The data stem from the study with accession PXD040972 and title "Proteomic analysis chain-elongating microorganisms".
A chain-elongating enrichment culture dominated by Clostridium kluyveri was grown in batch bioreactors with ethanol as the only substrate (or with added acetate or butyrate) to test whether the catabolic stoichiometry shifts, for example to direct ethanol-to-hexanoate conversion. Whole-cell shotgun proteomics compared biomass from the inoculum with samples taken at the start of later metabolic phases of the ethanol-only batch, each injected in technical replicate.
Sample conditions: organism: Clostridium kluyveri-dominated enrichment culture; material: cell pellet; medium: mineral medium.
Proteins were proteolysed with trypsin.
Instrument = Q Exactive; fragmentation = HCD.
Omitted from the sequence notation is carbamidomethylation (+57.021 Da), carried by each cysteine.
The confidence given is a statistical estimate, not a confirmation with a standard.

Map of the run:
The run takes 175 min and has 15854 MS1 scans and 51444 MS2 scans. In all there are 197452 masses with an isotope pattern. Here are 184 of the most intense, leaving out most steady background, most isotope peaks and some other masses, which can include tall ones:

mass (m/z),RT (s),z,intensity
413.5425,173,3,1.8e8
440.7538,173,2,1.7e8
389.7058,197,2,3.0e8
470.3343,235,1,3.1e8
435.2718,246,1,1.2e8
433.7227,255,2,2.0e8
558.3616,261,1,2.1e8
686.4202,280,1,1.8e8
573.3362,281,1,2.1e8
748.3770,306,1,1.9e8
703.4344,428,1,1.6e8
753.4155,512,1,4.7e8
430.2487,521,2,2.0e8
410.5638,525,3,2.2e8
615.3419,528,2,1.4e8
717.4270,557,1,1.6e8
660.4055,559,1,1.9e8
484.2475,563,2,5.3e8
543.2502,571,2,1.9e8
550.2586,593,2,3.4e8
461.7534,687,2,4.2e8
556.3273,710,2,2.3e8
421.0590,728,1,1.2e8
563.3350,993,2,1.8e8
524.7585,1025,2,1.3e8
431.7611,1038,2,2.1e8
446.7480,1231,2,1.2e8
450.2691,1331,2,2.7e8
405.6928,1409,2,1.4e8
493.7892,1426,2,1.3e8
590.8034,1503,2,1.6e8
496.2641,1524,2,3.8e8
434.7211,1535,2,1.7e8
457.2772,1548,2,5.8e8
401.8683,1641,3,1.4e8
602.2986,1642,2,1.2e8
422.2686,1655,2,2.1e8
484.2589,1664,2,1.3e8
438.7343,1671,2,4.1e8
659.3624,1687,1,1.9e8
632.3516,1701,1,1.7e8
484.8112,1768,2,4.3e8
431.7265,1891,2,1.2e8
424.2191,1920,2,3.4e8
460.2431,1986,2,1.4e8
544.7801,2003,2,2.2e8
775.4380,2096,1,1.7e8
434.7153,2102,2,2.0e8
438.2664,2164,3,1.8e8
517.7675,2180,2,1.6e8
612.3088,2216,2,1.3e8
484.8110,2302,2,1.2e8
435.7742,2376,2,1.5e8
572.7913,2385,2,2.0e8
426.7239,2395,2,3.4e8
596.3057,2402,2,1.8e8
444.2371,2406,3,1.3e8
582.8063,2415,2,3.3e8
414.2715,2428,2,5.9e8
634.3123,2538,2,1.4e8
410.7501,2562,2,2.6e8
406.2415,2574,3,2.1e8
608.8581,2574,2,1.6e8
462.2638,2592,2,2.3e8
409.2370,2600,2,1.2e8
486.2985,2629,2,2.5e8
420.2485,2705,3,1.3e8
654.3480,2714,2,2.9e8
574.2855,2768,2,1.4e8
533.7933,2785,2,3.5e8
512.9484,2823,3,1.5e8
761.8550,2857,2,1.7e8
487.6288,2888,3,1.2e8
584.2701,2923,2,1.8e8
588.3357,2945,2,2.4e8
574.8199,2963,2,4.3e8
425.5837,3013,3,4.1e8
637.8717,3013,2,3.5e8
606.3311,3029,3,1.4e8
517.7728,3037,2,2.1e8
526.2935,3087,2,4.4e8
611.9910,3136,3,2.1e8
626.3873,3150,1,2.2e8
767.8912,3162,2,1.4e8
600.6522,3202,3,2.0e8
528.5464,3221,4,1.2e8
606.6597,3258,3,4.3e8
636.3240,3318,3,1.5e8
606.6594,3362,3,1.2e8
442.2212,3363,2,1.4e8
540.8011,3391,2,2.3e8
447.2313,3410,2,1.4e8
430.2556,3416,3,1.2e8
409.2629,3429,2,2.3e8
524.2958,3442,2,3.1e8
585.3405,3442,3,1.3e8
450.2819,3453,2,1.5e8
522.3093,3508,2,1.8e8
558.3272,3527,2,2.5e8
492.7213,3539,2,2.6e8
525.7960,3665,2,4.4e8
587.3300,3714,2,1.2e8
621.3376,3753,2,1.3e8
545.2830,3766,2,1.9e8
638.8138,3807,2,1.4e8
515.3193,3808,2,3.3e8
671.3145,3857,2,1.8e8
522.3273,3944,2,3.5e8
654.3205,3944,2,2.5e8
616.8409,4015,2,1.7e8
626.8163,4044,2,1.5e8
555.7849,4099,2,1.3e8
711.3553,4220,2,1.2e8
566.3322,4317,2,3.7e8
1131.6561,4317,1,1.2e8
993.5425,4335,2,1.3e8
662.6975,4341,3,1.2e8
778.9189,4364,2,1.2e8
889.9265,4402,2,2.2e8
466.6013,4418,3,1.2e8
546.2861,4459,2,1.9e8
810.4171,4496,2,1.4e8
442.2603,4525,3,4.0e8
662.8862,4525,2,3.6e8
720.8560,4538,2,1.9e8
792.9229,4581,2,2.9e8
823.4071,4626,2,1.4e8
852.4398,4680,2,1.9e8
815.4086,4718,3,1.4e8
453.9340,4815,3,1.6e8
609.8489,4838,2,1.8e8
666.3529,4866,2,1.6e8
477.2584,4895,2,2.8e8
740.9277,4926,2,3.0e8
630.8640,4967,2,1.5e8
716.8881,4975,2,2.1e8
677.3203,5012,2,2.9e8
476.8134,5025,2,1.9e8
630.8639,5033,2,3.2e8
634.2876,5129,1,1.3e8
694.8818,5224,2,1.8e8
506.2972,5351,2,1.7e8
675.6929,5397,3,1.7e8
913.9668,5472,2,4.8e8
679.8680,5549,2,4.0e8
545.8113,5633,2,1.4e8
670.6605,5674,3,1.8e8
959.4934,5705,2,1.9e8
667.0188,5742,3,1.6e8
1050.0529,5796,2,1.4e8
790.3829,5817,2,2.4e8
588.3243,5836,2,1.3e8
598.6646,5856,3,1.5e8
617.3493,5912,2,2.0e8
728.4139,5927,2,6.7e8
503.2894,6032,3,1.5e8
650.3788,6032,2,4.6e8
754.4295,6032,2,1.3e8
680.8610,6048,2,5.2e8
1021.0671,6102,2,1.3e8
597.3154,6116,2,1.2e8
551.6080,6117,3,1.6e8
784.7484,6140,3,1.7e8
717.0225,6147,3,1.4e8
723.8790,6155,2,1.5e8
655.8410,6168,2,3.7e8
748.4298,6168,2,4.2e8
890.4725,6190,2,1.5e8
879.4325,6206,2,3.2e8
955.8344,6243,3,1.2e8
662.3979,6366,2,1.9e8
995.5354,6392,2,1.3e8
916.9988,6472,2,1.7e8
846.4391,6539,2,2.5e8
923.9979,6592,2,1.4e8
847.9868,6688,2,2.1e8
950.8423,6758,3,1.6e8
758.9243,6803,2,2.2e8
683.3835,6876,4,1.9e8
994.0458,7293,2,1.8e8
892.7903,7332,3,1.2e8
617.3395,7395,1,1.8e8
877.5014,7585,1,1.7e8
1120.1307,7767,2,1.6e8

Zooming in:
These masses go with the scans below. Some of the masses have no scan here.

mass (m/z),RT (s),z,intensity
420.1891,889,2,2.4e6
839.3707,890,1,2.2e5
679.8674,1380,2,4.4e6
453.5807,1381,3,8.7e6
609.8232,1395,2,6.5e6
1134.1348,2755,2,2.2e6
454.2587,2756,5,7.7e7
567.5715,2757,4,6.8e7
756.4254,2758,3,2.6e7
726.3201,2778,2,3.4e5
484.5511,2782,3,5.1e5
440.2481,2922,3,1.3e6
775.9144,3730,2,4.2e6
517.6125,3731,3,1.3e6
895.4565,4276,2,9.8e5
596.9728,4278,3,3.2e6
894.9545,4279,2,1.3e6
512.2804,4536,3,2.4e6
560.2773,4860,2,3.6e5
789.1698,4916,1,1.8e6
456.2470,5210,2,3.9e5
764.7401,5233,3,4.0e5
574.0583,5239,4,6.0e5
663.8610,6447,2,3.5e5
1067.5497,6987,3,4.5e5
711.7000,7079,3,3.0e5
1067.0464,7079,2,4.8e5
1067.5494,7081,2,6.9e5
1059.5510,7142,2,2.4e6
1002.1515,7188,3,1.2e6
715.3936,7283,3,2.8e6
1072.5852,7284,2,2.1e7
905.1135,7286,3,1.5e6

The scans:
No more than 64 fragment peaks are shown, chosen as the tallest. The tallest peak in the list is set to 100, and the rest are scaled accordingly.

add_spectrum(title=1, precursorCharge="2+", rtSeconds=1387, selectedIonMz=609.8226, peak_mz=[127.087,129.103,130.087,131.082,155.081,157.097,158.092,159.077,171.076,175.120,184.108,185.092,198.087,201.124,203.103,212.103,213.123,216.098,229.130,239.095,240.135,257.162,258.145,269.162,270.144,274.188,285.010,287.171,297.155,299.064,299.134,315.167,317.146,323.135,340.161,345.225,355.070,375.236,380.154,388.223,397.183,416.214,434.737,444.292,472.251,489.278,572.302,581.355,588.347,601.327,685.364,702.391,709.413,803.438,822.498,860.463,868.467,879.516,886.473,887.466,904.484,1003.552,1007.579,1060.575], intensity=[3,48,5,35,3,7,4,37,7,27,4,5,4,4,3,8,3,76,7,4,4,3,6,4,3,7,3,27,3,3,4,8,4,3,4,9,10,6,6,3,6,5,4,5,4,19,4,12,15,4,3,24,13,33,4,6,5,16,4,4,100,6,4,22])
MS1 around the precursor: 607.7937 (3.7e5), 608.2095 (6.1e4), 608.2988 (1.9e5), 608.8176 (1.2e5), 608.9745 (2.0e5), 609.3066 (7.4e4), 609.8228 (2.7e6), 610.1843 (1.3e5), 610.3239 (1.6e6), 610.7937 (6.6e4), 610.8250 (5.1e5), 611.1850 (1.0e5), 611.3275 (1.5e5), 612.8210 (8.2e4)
Likeliest peptide: SAGVTTNVNTVR, probable
What each peak is:
m/z 175.120: y1
m/z 274.188: y2
m/z 375.236: y3
m/z 489.278: y4
m/z 588.347: y5
m/z 702.391: y6
m/z 803.438: y7
m/z 904.484: y8
m/z 1003.552: y9
m/z 1060.575: y10
m/z 159.077: b2
m/z 216.098: b3
m/z 315.167: b4
m/z 416.214: b5
m/z 158.092: y1-17
m/z 257.162: y2-17
m/z 472.251: y4-17
m/z 685.364: y6-17
m/z 886.473: y8-18
m/z 887.466: y8-17
m/z 198.087: b3-18
m/z 297.155: b4-18
m/z 131.082: a2
m/z 287.171: a4
m/z 388.223: a5
m/z 129.103: internal GV-28
m/z 157.097: internal GV
m/z 185.092: internal TT-18
m/z 201.124: internal VT
m/z 203.103: internal TT
m/z 240.135: internal GVT-18
m/z 258.145: internal GVT
m/z 299.134: internal TTN-18
m/z 317.146: internal TTN

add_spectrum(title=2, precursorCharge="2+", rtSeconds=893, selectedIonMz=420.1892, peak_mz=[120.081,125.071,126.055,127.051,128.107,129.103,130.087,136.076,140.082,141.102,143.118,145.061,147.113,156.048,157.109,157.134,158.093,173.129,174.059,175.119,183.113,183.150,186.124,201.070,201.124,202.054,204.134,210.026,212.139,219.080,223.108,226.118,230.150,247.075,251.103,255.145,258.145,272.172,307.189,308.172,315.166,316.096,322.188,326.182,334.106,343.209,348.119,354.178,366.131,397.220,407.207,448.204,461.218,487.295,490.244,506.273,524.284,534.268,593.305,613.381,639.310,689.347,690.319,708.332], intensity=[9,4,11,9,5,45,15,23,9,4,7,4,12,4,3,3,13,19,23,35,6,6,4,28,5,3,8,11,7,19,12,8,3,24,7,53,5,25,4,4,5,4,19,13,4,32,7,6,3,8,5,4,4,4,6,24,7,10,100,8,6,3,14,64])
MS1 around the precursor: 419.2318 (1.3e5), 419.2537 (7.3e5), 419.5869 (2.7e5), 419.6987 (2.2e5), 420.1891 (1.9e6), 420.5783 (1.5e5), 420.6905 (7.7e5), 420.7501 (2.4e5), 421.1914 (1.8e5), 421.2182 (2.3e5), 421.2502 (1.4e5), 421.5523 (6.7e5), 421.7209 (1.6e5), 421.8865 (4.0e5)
Likeliest peptide: MDSYAPR, secure
What each peak is:
m/z 175.119: y1
m/z 272.172: y2
m/z 343.209: y3
m/z 506.273: y4
m/z 593.305: y5
m/z 708.332: y6
m/z 247.075: b2
m/z 334.106: b3
m/z 157.109: y1-18
m/z 158.093: y1-17
m/z 255.145: y2-17
m/z 326.182: y3-17
m/z 690.319: y6-18
m/z 316.096: b3-18
m/z 219.080: a2
m/z 223.108: internal SY-28
m/z 251.103: internal SY
m/z 348.119: internal DSY-18
m/z 366.131: internal DSY
m/z 136.076: imm Y

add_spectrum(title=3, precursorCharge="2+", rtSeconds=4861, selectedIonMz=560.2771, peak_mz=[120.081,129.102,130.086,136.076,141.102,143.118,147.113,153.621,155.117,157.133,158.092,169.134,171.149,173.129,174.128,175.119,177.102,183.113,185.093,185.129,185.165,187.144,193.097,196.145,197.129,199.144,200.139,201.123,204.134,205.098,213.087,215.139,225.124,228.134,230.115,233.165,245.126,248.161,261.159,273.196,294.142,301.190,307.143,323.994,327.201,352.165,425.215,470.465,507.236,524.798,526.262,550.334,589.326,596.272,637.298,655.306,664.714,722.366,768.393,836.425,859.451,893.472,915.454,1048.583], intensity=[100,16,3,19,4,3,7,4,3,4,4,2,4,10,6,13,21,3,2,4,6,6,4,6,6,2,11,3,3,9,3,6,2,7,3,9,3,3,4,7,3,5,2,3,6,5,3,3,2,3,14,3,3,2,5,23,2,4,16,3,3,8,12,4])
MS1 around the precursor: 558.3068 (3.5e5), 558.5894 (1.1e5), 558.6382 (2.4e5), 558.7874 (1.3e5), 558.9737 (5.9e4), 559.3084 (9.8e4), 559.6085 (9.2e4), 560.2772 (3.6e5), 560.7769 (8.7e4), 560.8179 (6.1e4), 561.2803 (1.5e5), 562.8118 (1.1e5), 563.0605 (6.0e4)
Likeliest peptide: GFFLETYSR, secure
What each peak is:
m/z 175.119: y1
m/z 425.215: y3
m/z 526.262: y4
m/z 655.306: y5
m/z 768.393: y6
m/z 915.454: y7
m/z 205.098: b2
m/z 352.165: b3
m/z 158.092: y1-17
m/z 245.126: y2-17
m/z 637.298: y5-18
m/z 177.102: a2
m/z 233.165: internal FL-28
m/z 261.159: internal FL
m/z 120.081: imm F
m/z 136.076: imm Y

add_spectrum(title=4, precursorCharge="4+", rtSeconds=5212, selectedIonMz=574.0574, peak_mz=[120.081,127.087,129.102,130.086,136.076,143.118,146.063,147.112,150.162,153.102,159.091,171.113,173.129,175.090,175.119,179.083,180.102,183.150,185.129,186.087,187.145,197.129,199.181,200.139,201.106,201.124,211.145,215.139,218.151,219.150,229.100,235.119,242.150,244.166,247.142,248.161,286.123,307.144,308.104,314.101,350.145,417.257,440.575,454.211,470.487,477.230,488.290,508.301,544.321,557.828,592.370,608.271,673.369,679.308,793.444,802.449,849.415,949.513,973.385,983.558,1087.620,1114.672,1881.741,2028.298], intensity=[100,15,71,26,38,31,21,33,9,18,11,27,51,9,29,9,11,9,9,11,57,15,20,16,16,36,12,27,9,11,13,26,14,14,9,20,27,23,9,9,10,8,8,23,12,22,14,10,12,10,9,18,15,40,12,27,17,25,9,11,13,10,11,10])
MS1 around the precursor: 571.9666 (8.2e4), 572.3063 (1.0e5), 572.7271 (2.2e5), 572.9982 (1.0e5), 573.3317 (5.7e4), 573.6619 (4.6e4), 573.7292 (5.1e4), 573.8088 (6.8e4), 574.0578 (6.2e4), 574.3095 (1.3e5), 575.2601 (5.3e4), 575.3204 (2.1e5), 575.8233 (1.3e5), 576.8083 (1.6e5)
Likeliest peptide: TIKPHDPLLVTPMGIAMNDTK as its M+1 isotope, probable
What each peak is:
m/z 147.112: y1
m/z 248.161: y2
m/z 477.230: y4
m/z 608.271: y5
m/z 679.308: y6
m/z 849.415: y8
m/z 215.139: b2
m/z 508.301: b9^2+
m/z 1114.672: b10
m/z 129.102: y1-18
m/z 130.086: y1-17
m/z 197.129: b2-18
m/z 187.145: a2
m/z 242.150: internal GIA
m/z 286.123: internal PMG
m/z 350.145: internal PHD
m/z 673.369: internal PHDPLL

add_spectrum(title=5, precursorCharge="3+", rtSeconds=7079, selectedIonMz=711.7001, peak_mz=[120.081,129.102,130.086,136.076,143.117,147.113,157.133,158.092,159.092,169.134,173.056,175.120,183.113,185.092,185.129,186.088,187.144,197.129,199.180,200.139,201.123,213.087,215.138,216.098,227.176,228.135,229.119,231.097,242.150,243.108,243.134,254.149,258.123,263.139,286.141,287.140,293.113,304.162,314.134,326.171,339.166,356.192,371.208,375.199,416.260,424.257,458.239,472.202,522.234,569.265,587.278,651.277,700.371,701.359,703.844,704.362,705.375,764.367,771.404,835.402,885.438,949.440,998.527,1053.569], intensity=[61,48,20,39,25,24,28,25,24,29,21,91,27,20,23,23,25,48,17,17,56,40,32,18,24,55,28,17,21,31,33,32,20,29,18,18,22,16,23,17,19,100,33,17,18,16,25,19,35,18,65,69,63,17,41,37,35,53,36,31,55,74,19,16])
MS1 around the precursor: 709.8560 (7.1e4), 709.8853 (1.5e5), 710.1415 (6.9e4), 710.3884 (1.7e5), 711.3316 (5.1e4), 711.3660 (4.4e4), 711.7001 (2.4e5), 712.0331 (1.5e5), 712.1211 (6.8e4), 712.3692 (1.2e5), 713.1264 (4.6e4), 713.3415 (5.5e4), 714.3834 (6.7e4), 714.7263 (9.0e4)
Likeliest peptide: LNQIGTLTETLNAIEM[Oxidation]AER, secure
What each peak is:
m/z 175.120: y1
m/z 304.162: y2
m/z 375.199: y3
m/z 522.234: y4
m/z 651.277: y5
m/z 764.367: y6
m/z 835.402: y7
m/z 949.440: y8
m/z 228.135: b2
m/z 356.192: b3
m/z 158.092: y1-17
m/z 287.140: y2-17
m/z 458.239: y4-64
m/z 587.278: y5-64
m/z 771.404: y7-64
m/z 885.438: y8-64
m/z 998.527: y9-64
m/z 339.166: b3-17
m/z 1053.569: b10-18
m/z 200.139: a2

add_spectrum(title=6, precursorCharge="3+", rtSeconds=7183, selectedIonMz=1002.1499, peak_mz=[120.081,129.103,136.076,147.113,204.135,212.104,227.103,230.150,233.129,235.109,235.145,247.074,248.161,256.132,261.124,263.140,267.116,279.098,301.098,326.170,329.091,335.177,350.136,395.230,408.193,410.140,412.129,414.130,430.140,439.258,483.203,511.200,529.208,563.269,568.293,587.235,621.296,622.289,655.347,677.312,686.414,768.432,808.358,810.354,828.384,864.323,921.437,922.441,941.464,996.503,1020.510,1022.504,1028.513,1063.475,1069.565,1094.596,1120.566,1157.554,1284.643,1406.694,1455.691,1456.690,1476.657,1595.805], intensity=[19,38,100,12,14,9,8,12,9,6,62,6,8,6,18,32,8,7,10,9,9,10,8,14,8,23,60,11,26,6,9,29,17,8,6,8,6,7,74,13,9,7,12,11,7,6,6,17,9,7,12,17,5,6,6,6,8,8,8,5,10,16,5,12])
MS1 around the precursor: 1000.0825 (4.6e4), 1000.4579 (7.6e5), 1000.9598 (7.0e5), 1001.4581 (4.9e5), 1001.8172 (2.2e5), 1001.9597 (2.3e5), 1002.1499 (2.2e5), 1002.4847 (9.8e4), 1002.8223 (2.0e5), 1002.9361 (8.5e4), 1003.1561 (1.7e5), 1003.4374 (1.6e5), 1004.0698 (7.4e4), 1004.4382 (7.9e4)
Likeliest peptide: VYMDYAATTYTKPEVLEEMIPYFTK as its M+1 isotope, probable
What each peak is:
m/z 147.113: y1
m/z 248.161: y2
m/z 395.230: y3
m/z 655.347: y5
m/z 768.432: y6
m/z 1028.513: y8
m/z 1157.554: y9
m/z 1595.805: y13
m/z 263.140: b2
m/z 129.103: y1-18
m/z 230.150: y2-18
m/z 235.145: a2
m/z 326.170: internal PEV
m/z 350.136: internal DYA
m/z 408.193: internal PYF
m/z 410.140: internal YMD
m/z 439.258: internal PEVL
m/z 120.081: imm F
m/z 136.076: imm Y

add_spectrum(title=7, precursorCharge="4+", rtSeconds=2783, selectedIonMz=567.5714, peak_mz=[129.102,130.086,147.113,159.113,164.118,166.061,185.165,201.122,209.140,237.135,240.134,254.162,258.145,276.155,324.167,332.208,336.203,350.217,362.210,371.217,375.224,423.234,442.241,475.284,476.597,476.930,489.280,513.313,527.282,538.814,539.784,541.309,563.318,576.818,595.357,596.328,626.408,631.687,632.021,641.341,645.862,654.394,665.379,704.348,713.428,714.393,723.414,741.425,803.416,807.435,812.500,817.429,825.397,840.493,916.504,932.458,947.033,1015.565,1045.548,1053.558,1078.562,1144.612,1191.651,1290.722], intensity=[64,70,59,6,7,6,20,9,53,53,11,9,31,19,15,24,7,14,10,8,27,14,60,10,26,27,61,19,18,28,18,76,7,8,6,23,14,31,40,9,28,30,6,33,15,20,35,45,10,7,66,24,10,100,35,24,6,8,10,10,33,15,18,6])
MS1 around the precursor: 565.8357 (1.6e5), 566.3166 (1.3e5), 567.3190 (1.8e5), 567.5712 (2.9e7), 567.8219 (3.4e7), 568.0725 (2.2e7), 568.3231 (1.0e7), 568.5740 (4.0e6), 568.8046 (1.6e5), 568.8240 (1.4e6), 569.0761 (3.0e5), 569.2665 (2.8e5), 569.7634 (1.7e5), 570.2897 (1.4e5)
Likeliest peptide: RVGEVISVHVIPRPHTDVEK, secure
What each peak is:
m/z 147.113: y1
m/z 276.155: y2
m/z 375.224: y3
m/z 1078.562: y9
m/z 539.784: y9^2+
m/z 1191.651: y10
m/z 596.328: y10^2+
m/z 1290.722: y11
m/z 645.862: y11^2+
m/z 714.393: y12^2+
m/z 476.597: y12^3+
m/z 807.435: y14^2+
m/z 442.241: b4
m/z 541.309: b5
m/z 654.394: b6
m/z 741.425: b7
m/z 371.217: b7^2+
m/z 840.493: b8
m/z 489.280: b9^2+
m/z 538.814: b10^2+
m/z 595.357: b11^2+
m/z 947.033: b17^2+
m/z 631.687: b17^3+
m/z 129.102: y1-18
m/z 130.086: y1-17
m/z 258.145: y2-18
m/z 723.414: b7-18
m/z 362.210: b7-18^2+
m/z 513.313: a5
m/z 713.428: a7
m/z 812.500: a8
m/z 563.318: precursor-17^4+
m/z 201.122: internal IS
m/z 209.140: internal VH-28
m/z 237.135: internal VH
m/z 254.162: internal PR
m/z 324.167: internal SVH
m/z 336.203: internal VHV
m/z 350.217: internal HVI
m/z 423.234: internal SVHV
m/z 704.348: internal PRPHTD
m/z 476.930: y12^3+ 13C
m/z 632.021: b17^3+ 13C

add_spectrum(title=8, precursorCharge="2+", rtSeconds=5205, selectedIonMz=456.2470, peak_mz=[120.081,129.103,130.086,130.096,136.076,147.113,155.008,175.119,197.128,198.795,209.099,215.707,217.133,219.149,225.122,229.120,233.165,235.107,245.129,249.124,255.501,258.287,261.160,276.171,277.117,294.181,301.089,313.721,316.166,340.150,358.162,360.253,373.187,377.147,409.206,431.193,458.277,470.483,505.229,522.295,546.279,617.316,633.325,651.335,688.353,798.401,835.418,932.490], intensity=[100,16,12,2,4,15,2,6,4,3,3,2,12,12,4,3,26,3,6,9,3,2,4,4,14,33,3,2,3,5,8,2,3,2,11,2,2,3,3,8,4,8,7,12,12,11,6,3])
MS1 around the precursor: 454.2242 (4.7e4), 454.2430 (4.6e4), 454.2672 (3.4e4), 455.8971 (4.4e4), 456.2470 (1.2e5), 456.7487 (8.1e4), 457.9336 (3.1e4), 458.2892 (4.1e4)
Likeliest peptide: IFELDFK, secure
What each peak is:
m/z 147.113: y1
m/z 294.181: y2
m/z 409.206: y3
m/z 522.295: y4
m/z 651.335: y5
m/z 798.401: y6
m/z 261.160: b2
m/z 129.103: y1-18
m/z 130.086: y1-17
m/z 276.171: y2-18
m/z 633.325: y5-18
m/z 233.165: a2
m/z 229.120: internal LD
m/z 249.124: internal FE-28
m/z 277.117: internal FE
m/z 340.150: internal ELD-18
m/z 358.162: internal ELD
m/z 505.229: internal FELD
m/z 120.081: imm F

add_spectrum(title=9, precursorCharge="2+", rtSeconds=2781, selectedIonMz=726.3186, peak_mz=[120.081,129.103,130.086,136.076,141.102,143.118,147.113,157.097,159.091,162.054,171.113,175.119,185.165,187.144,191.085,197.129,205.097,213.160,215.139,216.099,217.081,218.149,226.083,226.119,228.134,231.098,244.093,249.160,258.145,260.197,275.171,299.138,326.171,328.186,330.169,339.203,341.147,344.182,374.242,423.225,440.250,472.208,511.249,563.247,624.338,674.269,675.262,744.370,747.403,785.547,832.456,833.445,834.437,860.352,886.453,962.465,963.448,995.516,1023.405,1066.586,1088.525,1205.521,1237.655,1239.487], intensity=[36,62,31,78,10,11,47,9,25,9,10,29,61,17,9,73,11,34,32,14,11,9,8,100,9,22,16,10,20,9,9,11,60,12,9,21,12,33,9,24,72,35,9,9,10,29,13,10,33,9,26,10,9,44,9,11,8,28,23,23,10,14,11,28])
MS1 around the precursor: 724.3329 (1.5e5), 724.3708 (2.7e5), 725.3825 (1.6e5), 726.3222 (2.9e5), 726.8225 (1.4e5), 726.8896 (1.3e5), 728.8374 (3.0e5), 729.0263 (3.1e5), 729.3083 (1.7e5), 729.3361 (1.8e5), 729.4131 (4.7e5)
Likeliest peptide: VIDTYWSDHCR, probable
What each peak is:
m/z 175.119: y1
m/z 472.208: y3
m/z 674.269: y5
m/z 860.352: y6
m/z 1023.405: y7
m/z 1239.487: y9
m/z 213.160: b2
m/z 328.186: b3
m/z 185.165: a2
m/z 136.076: imm Y
m/z 159.091: imm W

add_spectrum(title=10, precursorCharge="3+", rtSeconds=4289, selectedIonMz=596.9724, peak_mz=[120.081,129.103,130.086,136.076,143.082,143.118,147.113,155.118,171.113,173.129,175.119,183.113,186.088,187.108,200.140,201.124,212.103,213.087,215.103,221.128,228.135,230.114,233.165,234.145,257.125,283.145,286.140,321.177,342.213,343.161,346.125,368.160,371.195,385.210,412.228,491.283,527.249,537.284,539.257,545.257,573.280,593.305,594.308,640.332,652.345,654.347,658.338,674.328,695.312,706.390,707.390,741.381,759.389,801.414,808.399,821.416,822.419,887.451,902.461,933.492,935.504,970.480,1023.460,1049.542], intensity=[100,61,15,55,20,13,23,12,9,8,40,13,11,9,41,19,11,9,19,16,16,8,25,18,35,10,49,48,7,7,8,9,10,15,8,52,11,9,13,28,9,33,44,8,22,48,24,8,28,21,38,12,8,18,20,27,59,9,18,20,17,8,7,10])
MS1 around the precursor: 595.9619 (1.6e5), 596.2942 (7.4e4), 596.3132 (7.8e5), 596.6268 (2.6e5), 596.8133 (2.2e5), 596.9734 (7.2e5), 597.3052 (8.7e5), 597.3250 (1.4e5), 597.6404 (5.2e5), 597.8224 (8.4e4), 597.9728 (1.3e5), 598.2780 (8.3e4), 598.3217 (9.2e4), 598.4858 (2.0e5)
Likeliest peptide: KATEDLTQTFYGISSK, secure
What each peak is:
m/z 147.113: y1
m/z 234.145: y2
m/z 321.177: y3
m/z 491.283: y5
m/z 654.347: y6
m/z 801.414: y7
m/z 902.461: y8
m/z 200.140: b2
m/z 545.257: b5
m/z 658.338: b6
m/z 759.389: b7
m/z 887.451: b8
m/z 129.103: y1-18
m/z 130.086: y1-17
m/z 183.113: b2-17
m/z 527.249: b5-18
m/z 640.332: b6-18
m/z 741.381: b7-18
m/z 371.195: b7-18^2+
m/z 970.480: b9-18
m/z 143.118: internal GI-28
m/z 171.113: internal GI
m/z 173.129: internal IS-28
m/z 201.124: internal IS
m/z 212.103: internal TQ-18
m/z 230.114: internal TQ
m/z 346.125: internal TED
m/z 368.160: internal FYG
m/z 120.081: imm F
m/z 136.076: imm Y
Likely also present: AANIDIGFVDR [z=2] - b2 143.082, y1 175.119, b3 257.125, y5 593.305, y6 706.390, y7 821.416

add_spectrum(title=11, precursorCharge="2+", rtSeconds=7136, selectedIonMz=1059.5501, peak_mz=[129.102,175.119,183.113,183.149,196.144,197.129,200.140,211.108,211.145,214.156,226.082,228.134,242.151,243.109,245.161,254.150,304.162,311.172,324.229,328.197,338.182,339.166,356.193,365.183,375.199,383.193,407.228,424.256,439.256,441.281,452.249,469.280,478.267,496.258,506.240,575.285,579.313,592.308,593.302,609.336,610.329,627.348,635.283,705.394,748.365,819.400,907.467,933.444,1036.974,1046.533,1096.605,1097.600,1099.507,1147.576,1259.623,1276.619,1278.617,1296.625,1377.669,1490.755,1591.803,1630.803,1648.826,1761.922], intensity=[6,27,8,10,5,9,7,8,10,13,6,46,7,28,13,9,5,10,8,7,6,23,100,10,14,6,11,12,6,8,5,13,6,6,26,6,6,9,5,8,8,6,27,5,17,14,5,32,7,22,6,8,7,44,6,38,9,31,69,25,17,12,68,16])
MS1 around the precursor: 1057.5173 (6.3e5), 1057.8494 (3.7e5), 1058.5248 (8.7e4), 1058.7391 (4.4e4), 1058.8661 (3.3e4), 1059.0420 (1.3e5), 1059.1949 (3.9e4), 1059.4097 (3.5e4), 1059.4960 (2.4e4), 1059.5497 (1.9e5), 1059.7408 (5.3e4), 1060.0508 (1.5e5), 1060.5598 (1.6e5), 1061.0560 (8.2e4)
Likeliest peptide: LNQIGTLTETLNAIEMAER as its M+1 isotope, secure
What each peak is:
m/z 175.119: y1
m/z 304.162: y2
m/z 375.199: y3
m/z 506.240: y4
m/z 635.283: y5
m/z 748.365: y6
m/z 819.400: y7
m/z 933.444: y8
m/z 1046.533: y9
m/z 1147.576: y10
m/z 1276.619: y11
m/z 1377.669: y12
m/z 1490.755: y13
m/z 1591.803: y14
m/z 1648.826: y15
m/z 1761.922: y16
m/z 228.134: b2
m/z 356.193: b3
m/z 469.280: b4
m/z 627.348: b6
m/z 1630.803: y15-18
m/z 211.108: b2-17
m/z 338.182: b3-18
m/z 339.166: b3-17
m/z 452.249: b4-17
m/z 609.336: b6-18
m/z 200.140: a2
m/z 328.197: a3
m/z 441.281: a4
m/z 214.156: internal QI-28
m/z 242.151: internal QI
m/z 243.109: internal NQ

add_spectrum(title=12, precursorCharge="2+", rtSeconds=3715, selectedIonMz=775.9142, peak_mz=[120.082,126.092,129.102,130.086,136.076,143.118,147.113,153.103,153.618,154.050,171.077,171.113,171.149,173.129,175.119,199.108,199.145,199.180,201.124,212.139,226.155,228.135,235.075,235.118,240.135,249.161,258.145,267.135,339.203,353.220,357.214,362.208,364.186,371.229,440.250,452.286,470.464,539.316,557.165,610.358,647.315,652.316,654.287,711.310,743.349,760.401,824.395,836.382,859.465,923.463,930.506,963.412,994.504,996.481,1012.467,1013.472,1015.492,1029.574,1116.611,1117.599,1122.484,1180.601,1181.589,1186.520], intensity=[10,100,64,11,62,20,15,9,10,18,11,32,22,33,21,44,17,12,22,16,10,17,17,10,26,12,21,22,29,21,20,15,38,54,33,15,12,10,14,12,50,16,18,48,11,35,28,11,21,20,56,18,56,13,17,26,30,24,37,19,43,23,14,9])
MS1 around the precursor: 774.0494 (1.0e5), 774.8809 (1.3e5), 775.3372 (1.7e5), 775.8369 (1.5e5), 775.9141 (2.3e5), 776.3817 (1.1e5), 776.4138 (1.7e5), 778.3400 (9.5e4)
Likeliest peptide: SIK[Acetyl]SVAVLGSGTM[Oxidation]SR, probable or [Acetyl]-SIKSVAVLGSGTM[Oxidation]SR, outside chance
Positional isomers that this scan does not fully resolve.
What each peak is, assuming the first:
m/z 175.119: y1
m/z 654.287: y6
m/z 711.310: y7
m/z 824.395: y8
m/z 923.463: y9
m/z 994.504: y10
m/z 1180.601: y12
m/z 201.124: b2
m/z 371.229: b3
m/z 647.315: y7-64
m/z 760.401: y8-64
m/z 859.465: y9-64
m/z 930.506: y10-64
m/z 1029.574: y11-64
m/z 353.220: b3-18
m/z 440.250: b4-18
m/z 539.316: b5-18
m/z 610.358: b6-18
m/z 173.129: a2
m/z 240.135: internal SVA-18
m/z 258.145: internal SVA
m/z 339.203: internal K[Acetyl]SV-18
m/z 357.214: internal K[Acetyl]SV
m/z 126.092: imm K(ac)-17
m/z 143.118: imm K(ac)

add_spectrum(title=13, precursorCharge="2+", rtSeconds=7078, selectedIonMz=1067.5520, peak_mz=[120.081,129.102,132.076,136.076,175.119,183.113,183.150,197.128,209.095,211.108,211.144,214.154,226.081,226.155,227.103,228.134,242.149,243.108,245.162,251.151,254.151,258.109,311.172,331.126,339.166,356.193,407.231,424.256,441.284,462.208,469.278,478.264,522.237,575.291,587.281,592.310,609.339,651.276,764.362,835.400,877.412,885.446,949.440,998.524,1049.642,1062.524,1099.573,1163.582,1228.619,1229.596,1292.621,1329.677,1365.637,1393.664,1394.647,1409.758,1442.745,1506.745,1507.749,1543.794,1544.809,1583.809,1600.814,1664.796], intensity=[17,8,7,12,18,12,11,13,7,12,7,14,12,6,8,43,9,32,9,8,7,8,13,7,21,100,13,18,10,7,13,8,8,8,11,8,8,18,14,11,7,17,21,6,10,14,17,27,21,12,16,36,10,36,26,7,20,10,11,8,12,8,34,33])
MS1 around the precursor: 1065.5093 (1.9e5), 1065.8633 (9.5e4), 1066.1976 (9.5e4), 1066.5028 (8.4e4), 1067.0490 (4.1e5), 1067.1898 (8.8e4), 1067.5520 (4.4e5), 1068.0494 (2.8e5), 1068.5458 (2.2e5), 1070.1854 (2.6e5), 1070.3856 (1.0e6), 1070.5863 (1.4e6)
Likeliest peptide: LNQIGTLTETLNAIEM[Oxidation]AER as its M+1 isotope, secure
What each peak is:
m/z 175.119: y1
m/z 522.237: y4
m/z 651.276: y5
m/z 764.362: y6
m/z 835.400: y7
m/z 949.440: y8
m/z 1062.524: y9
m/z 1163.582: y10
m/z 1292.621: y11
m/z 1393.664: y12
m/z 1506.745: y13
m/z 228.134: b2
m/z 356.193: b3
m/z 469.278: b4
m/z 587.281: y5-64
m/z 885.446: y8-64
m/z 998.524: y9-64
m/z 1099.573: y10-64
m/z 1228.619: y11-64
m/z 1442.745: y13-64
m/z 1543.794: y14-64
m/z 1600.814: y15-64
m/z 211.108: b2-17
m/z 339.166: b3-17
m/z 609.339: b6-18
m/z 441.284: a4
m/z 214.154: internal QI-28
m/z 242.149: internal QI
m/z 243.108: internal NQ
m/z 1507.749: y13 13C
m/z 1544.809: y14-64 13C

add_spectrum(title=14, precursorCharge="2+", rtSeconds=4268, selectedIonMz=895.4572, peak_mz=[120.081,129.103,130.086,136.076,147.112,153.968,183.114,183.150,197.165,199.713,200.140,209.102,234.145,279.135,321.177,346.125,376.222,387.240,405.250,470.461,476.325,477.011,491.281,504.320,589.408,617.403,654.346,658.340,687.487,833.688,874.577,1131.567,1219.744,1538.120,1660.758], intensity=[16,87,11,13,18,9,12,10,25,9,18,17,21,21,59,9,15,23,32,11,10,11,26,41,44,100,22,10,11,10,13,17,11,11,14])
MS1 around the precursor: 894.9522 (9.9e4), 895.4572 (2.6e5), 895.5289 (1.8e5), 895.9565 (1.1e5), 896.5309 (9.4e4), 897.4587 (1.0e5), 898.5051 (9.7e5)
Likeliest peptide: KATEDLTQTFYGISSK as its M+1 isotope, probable
What each peak is:
m/z 147.112: y1
m/z 234.145: y2
m/z 321.177: y3
m/z 491.281: y5
m/z 654.346: y6
m/z 1131.567: y10
m/z 200.140: b2
m/z 658.340: b6
m/z 129.103: y1-18
m/z 130.086: y1-17
m/z 183.114: b2-17
m/z 346.125: internal TED
m/z 120.081: imm F
m/z 136.076: imm Y

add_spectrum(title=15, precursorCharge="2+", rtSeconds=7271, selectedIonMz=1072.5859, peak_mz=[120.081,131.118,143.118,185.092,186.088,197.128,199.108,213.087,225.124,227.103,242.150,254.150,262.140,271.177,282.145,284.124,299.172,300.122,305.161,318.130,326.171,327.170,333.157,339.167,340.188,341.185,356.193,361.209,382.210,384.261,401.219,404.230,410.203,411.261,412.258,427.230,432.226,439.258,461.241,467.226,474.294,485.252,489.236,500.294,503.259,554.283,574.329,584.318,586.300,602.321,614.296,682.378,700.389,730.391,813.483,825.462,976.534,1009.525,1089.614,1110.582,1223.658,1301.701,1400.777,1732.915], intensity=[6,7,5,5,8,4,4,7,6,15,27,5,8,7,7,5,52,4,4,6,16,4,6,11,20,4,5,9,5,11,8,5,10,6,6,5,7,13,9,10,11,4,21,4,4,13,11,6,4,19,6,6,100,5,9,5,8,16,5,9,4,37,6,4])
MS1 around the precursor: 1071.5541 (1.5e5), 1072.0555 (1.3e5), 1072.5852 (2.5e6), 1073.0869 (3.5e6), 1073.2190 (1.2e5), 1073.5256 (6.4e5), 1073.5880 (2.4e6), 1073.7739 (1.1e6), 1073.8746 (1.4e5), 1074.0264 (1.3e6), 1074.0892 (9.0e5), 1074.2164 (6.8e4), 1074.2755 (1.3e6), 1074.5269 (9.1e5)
Likeliest peptide: IQGIGAGFVPDIYIPELVDK, secure
What each peak is:
m/z 262.140: y2
m/z 361.209: y3
m/z 474.294: y4
m/z 700.389: y6
m/z 813.483: y7
m/z 976.534: y8
m/z 1089.614: y9
m/z 1301.701: y11
m/z 1400.777: y12
m/z 1732.915: y16
m/z 242.150: b2
m/z 299.172: b3
m/z 412.258: b4
m/z 682.378: y6-18
m/z 225.124: b2-17
m/z 282.145: b3-17
m/z 825.462: b9-18
m/z 271.177: a3
m/z 384.261: a4
m/z 185.092: internal PD-28
m/z 186.088: internal QG
m/z 197.128: internal VP
m/z 199.108: internal PE-28
m/z 213.087: internal PD
m/z 227.103: internal PE
m/z 326.171: internal PDI
m/z 333.157: internal GAGF
m/z 340.188: internal IPE
m/z 356.193: internal QGIG
m/z 401.219: internal GFVP
m/z 439.258: internal PELV
m/z 489.236: internal PDIY
m/z 554.283: internal PELVD
m/z 602.321: internal PDIYI
m/z 120.081: imm F
Likely also present: TTDVTGSISLPEGVEMVMPGDHIDMNVELITPVAMHEGLR [z=4] - b3 318.130, y9 1009.525, y10 1110.582, y11 1223.658

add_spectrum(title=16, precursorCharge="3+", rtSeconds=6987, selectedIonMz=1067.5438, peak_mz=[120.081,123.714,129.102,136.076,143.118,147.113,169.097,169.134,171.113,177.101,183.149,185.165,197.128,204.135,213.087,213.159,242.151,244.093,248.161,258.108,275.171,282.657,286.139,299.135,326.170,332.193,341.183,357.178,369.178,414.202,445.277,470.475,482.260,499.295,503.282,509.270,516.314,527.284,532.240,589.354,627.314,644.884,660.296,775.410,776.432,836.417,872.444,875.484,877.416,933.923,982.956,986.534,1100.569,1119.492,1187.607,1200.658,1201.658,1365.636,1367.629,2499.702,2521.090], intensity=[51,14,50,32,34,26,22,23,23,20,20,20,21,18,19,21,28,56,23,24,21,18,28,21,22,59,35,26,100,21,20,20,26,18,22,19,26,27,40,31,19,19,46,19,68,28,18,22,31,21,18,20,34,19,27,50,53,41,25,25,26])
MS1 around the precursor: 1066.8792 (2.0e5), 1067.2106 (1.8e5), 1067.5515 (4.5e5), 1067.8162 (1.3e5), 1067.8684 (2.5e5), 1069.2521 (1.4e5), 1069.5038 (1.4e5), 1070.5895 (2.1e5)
Likeliest peptide: GLDQLIN[Deamidated]IETHMPVHIAESPLDCVALGAGK as its M+1 isotope, favoured or GLDQLINIETHMPVHIAESPLDCVALGAGK as its M+2 isotope, outside chance
The 1 Da shift has two readings: isotope or deamidation.
What each peak is, assuming the first:
m/z 147.113: y1
m/z 204.135: y2
m/z 275.171: y3
m/z 332.193: y4
m/z 445.277: y5
m/z 516.314: y6
m/z 775.410: y8
m/z 1100.569: y11
m/z 1187.607: y12
m/z 171.113: b2
m/z 286.139: b3
m/z 414.202: b4
m/z 527.284: b5
m/z 129.102: y1-18
m/z 509.270: b5-18
m/z 143.118: a2
m/z 242.151: internal ALG
m/z 326.170: internal PLD
m/z 357.178: internal LDQ

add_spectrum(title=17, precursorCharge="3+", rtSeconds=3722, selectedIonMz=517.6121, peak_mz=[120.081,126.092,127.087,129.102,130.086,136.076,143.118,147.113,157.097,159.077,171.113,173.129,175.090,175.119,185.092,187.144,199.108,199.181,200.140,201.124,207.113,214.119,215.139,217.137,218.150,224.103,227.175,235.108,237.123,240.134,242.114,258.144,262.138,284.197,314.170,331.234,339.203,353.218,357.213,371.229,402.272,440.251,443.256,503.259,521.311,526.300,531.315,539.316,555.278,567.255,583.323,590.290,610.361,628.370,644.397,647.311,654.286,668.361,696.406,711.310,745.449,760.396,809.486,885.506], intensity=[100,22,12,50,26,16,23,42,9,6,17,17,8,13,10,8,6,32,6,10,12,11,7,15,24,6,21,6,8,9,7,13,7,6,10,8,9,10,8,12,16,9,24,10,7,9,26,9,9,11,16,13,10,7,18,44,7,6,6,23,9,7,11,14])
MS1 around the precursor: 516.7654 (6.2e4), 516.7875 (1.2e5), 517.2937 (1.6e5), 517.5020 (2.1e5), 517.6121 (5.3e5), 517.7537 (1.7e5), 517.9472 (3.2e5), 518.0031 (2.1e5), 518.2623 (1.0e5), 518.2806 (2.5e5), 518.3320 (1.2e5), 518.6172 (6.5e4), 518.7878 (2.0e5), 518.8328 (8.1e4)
The same neutral mass as scan 12, at another charge and at about the same time. A modification may sit on another residue here, which would move the fragments between the two sites. The peaks in common include that scan's b3, y1, y6 and y7.
Likeliest peptide: [Acetyl]-SIKSVAVLGSGTM[Oxidation]SR, favoured or SIK[Acetyl]SVAVLGSGTM[Oxidation]SR, outside chance
Positional isomers that this scan does not fully resolve.
What each peak is, assuming the first:
m/z 175.119: y1
m/z 567.255: y5
m/z 654.286: y6
m/z 711.310: y7
m/z 371.229: b3
m/z 628.370: b6
m/z 503.259: y5-64
m/z 590.290: y6-64
m/z 647.311: y7-64
m/z 760.396: y8-64
m/z 353.218: b3-18
m/z 440.251: b4-18
m/z 539.316: b5-18
m/z 610.361: b6-18
m/z 215.139: a2

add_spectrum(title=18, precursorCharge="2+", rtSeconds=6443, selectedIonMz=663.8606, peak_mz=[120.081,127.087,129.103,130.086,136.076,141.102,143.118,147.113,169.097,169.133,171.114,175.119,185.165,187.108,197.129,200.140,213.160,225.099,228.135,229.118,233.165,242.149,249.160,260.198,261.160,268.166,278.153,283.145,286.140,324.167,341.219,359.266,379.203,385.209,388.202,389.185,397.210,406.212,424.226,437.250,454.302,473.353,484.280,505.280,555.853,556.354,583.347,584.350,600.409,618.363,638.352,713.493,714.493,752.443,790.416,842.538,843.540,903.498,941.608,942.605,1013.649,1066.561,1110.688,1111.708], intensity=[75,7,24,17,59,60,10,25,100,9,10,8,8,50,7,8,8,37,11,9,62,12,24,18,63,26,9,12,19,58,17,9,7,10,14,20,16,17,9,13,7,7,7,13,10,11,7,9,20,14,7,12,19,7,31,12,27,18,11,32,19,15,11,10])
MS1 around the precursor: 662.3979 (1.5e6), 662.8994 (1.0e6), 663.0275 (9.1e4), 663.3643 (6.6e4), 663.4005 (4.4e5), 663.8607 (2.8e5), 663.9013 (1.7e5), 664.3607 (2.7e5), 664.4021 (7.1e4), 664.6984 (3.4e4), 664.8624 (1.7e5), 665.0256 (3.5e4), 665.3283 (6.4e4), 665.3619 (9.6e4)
Likeliest peptide: IFYIGDIVQMK, secure
What each peak is:
m/z 147.113: y1
m/z 278.153: y2
m/z 406.212: y3
m/z 505.280: y4
m/z 618.363: y5
m/z 790.416: y7
m/z 903.498: y8
m/z 1066.561: y9
m/z 261.160: b2
m/z 424.226: b3
m/z 129.103: y1-18
m/z 130.086: y1-17
m/z 388.202: y3-18
m/z 389.185: y3-17
m/z 233.165: a2
m/z 286.140: internal IGD
m/z 341.219: internal IVQ
m/z 385.209: internal GDIV
m/z 120.081: imm F
m/z 136.076: imm Y

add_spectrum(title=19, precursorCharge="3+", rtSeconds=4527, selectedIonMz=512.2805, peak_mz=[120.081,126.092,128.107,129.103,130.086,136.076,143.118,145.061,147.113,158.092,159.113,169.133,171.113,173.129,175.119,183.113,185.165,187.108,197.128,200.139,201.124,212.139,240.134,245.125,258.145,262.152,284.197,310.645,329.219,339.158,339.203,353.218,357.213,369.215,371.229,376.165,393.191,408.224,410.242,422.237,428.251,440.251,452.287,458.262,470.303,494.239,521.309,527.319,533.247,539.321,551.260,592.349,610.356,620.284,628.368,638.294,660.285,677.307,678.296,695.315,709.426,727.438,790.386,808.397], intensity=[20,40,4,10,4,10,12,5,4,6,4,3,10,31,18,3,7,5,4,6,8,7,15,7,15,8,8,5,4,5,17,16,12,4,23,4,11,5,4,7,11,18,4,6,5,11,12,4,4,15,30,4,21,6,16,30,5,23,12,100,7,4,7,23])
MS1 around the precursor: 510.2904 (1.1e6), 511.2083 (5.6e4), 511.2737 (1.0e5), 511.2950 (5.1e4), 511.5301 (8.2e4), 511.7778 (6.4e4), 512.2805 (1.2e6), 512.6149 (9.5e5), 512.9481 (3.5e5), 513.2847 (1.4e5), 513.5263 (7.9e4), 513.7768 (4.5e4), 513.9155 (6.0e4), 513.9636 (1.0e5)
Against scan 12, this peptide measures about 15.99 Da lighter. Shared peaks include scan 12's b2, b3 and y1. Shifted by that mass: that scan's y6 to 638.294, y7 to 695.315, y8 to 808.397.
Likeliest peptide: SIK[Acetyl]SVAVLGSGTMSR, favoured or [Acetyl]-SIKSVAVLGSGTMSR, outside chance
Positional isomers that this scan does not fully resolve.
What each peak is, assuming the first:
m/z 175.119: y1
m/z 262.152: y2
m/z 393.191: y3
m/z 494.239: y4
m/z 551.260: y5
m/z 638.294: y6
m/z 695.315: y7
m/z 808.397: y8
m/z 201.124: b2
m/z 371.229: b3
m/z 458.262: b4
m/z 628.368: b6
m/z 727.438: b7
m/z 158.092: y1-17
m/z 245.125: y2-17
m/z 376.165: y3-17
m/z 533.247: y5-18
m/z 620.284: y6-18
m/z 310.645: y6-18^2+
m/z 677.307: y7-18
m/z 339.158: y7-18^2+
m/z 790.386: y8-18
m/z 183.113: b2-18
m/z 353.218: b3-18
m/z 440.251: b4-18
m/z 539.321: b5-18
m/z 610.356: b6-18
m/z 709.426: b7-18
m/z 173.129: a2
m/z 145.061: internal GS
m/z 159.113: internal SV-28
m/z 171.113: internal VA
m/z 187.108: internal SV
m/z 240.134: internal K[Acetyl]S-18
m/z 258.145: internal K[Acetyl]S
m/z 284.197: internal IK[Acetyl]
m/z 339.203: internal K[Acetyl]SV-18
m/z 357.213: internal K[Acetyl]SV
m/z 428.251: internal K[Acetyl]SVA
m/z 126.092: imm K(ac)-17
m/z 143.118: imm K(ac)

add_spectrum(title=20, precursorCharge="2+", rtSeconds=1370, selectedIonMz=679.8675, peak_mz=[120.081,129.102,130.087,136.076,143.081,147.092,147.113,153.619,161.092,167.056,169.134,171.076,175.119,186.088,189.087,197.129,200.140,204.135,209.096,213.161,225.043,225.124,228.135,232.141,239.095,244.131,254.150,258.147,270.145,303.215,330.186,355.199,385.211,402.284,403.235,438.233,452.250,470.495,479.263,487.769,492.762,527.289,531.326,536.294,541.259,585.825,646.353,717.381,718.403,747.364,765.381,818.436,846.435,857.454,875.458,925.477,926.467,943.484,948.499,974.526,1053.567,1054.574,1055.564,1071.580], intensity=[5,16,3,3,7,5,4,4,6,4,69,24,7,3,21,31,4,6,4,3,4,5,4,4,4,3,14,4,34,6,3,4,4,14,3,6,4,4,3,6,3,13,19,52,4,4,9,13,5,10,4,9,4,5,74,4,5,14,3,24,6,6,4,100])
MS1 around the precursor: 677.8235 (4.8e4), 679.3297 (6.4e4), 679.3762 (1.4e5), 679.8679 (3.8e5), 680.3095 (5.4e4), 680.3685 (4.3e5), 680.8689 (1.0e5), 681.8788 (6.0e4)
Likeliest peptide: STVPVGTADEVRK, secure
What each peak is:
m/z 147.113: y1
m/z 303.215: y2
m/z 402.284: y3
m/z 531.326: y4
m/z 646.353: y5
m/z 818.436: y7
m/z 875.458: y8
m/z 438.233: y8^2+
m/z 974.526: y9
m/z 487.769: y9^2+
m/z 1071.580: y10
m/z 536.294: y10^2+
m/z 585.825: y11^2+
m/z 189.087: b2
m/z 385.211: b4
m/z 129.102: y1-18
m/z 130.087: y1-17
m/z 857.454: y8-18
m/z 1053.567: y10-18
m/z 527.289: y10-18^2+
m/z 171.076: b2-18
m/z 270.145: b3-18
m/z 161.092: a2
m/z 169.134: internal VP-28
m/z 197.129: internal VP
m/z 254.150: internal PVG
m/z 258.147: internal VGT
m/z 355.199: internal PVGT
m/z 541.259: internal PVGTAD
m/z 1054.574: y10-18 13C

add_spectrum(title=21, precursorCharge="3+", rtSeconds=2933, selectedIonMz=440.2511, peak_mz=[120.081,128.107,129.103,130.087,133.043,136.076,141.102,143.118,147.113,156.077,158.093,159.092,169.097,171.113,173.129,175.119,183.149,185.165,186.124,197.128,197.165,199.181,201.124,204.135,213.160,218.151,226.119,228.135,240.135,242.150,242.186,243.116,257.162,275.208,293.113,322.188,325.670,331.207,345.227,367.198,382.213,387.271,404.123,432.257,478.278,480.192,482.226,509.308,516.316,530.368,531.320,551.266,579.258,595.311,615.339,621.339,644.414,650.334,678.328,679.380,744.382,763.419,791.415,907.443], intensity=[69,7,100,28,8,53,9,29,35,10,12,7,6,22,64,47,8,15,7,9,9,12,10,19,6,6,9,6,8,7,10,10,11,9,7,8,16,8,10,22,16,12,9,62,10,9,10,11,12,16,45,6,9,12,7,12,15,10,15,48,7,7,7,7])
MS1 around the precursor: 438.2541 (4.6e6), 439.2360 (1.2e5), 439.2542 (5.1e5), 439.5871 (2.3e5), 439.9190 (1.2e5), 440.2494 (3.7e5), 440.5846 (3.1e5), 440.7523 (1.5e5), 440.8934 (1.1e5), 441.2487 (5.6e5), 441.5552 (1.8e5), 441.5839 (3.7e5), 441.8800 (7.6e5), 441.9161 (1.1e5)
Likeliest peptide: KLGLNPTIDYGK, secure
What each peak is:
m/z 147.113: y1
m/z 204.135: y2
m/z 367.198: y3
m/z 482.226: y4
m/z 595.311: y5
m/z 242.186: b2
m/z 129.103: y1-18
m/z 130.087: y1-17
m/z 186.124: y2-18
m/z 141.102: b3-18^2+
m/z 509.308: b5-17
m/z 136.076: imm Y

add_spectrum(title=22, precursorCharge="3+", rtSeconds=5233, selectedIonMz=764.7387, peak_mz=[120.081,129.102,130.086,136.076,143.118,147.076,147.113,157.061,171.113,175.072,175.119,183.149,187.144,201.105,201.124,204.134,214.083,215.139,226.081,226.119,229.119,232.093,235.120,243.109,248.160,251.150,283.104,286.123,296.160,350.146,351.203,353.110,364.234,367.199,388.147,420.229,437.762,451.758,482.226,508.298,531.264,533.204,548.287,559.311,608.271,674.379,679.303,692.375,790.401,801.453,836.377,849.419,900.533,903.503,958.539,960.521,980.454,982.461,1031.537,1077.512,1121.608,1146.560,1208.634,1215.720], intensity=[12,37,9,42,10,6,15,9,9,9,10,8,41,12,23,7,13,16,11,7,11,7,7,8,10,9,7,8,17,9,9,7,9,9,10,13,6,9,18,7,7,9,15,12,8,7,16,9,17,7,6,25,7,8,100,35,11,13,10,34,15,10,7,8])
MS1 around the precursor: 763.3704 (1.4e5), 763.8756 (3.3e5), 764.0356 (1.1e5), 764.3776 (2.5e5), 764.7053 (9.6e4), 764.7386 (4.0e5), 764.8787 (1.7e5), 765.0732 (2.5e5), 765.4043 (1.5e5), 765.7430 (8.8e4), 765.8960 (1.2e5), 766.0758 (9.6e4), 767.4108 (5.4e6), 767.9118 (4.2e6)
Likeliest peptide: TIKPHDPLLVTPMGIAMNDTK, secure
What each peak is:
m/z 147.113: y1
m/z 248.160: y2
m/z 608.271: y5
m/z 679.303: y6
m/z 849.419: y8
m/z 980.454: y9
m/z 1077.512: y10
m/z 215.139: b2
m/z 692.375: b6
m/z 451.758: b8^2+
m/z 508.298: b9^2+
m/z 1215.720: b11
m/z 129.102: y1-18
m/z 130.086: y1-17
m/z 187.144: a2
m/z 286.123: internal PMG
m/z 350.146: internal PHD
Likely also present: SSGSSYPSLLQCLK [z=2] - b2 175.072, b3 232.093, y3 420.229, y4 548.287, y8 958.539, y9 1121.608, y10 1208.634

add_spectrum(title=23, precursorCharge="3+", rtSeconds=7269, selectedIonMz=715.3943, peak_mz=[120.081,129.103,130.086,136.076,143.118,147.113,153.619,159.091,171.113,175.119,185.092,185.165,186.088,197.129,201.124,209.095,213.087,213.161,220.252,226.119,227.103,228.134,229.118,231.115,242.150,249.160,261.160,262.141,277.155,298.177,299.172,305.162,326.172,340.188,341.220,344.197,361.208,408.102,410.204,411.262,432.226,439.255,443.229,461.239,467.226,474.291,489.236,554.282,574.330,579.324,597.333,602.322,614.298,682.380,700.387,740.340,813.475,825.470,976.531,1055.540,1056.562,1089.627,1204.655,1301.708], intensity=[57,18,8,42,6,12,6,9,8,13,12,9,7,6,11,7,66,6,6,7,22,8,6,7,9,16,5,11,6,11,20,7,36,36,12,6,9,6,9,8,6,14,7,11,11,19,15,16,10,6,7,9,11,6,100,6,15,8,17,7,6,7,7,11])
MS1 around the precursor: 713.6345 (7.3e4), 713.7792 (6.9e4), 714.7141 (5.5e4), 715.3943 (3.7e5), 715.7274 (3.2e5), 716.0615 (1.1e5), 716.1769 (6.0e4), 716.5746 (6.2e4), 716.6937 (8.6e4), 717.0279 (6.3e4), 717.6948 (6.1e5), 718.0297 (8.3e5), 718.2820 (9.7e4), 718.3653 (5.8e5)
Same neutral mass as scan 15, at another charge and at about the same time. Recurring here: scan 15's y2, y3, y4, y6, y7, y8, y9 and y11.
Likeliest peptide: IQGIGAGFVPDIYIPELVDK, secure
What each peak is:
m/z 147.113: y1
m/z 262.141: y2
m/z 361.208: y3
m/z 474.291: y4
m/z 700.387: y6
m/z 813.475: y7
m/z 976.531: y8
m/z 1089.627: y9
m/z 1204.655: y10
m/z 1301.708: y11
m/z 242.150: b2
m/z 299.172: b3
m/z 597.333: b7
m/z 1055.540: b11
m/z 129.103: y1-18
m/z 130.086: y1-17
m/z 682.380: y6-18
m/z 579.324: b7-18
m/z 825.470: b9-18
m/z 143.118: internal GI-28
m/z 171.113: internal GI
m/z 185.092: internal PD-28
m/z 185.165: internal LV-28
m/z 186.088: internal QG
m/z 197.129: internal VP
m/z 201.124: internal DI-28
m/z 213.087: internal PD
m/z 213.161: internal LV
m/z 227.103: internal PE
m/z 228.134: internal GIG
m/z 229.118: internal DI
m/z 249.160: internal IY-28
m/z 277.155: internal IY
m/z 326.172: internal PDI
m/z 340.188: internal IPE
m/z 344.197: internal FVP
m/z 439.255: internal PELV
m/z 489.236: internal PDIY
m/z 554.282: internal PELVD
m/z 602.322: internal PDIYI
m/z 120.081: imm F
m/z 136.076: imm Y

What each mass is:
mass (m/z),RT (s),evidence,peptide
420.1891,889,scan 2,MDSYAPR
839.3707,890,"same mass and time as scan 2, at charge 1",MDSYAPR
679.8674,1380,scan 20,STVPVGTADEVRK
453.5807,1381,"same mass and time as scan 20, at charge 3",STVPVGTADEVRK
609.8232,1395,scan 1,SAGVTTNVNTVR
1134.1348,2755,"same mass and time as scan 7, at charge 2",RVGEVISVHVIPRPHTDVEK
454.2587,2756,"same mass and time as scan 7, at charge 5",RVGEVISVHVIPRPHTDVEK
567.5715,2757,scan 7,RVGEVISVHVIPRPHTDVEK
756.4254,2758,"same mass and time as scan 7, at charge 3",RVGEVISVHVIPRPHTDVEK
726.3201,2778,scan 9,VIDTYWSDHCR
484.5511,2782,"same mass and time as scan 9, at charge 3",VIDTYWSDHCR
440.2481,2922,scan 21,KLGLNPTIDYGK
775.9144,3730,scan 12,SIK[Acetyl]SVAVLGSGTM[Oxidation]SR (site uncertain)
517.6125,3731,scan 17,[Acetyl]-SIKSVAVLGSGTM[Oxidation]SR (site uncertain)
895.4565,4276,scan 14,KATEDLTQTFYGISSK as its M+1 isotope
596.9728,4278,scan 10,KATEDLTQTFYGISSK
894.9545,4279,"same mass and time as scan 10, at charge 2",KATEDLTQTFYGISSK
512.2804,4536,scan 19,SIK[Acetyl]SVAVLGSGTMSR (site uncertain)
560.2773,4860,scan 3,GFFLETYSR
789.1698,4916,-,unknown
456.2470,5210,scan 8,IFELDFK
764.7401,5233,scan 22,TIKPHDPLLVTPMGIAMNDTK
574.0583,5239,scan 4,TIKPHDPLLVTPMGIAMNDTK as its M+1 isotope
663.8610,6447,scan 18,IFYIGDIVQMK
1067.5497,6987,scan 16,GLDQLIN[Deamidated]IETHMPVHIAESPLDCVALGAGK as its M+1 isotope (uncertain)
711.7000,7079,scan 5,LNQIGTLTETLNAIEM[Oxidation]AER
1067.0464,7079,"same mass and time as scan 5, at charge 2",LNQIGTLTETLNAIEM[Oxidation]AER
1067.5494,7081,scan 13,LNQIGTLTETLNAIEM[Oxidation]AER as its M+1 isotope
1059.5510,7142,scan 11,LNQIGTLTETLNAIEMAER as its M+1 isotope
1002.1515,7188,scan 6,VYMDYAATTYTKPEVLEEMIPYFTK as its M+1 isotope
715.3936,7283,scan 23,IQGIGAGFVPDIYIPELVDK
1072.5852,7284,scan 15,IQGIGAGFVPDIYIPELVDK
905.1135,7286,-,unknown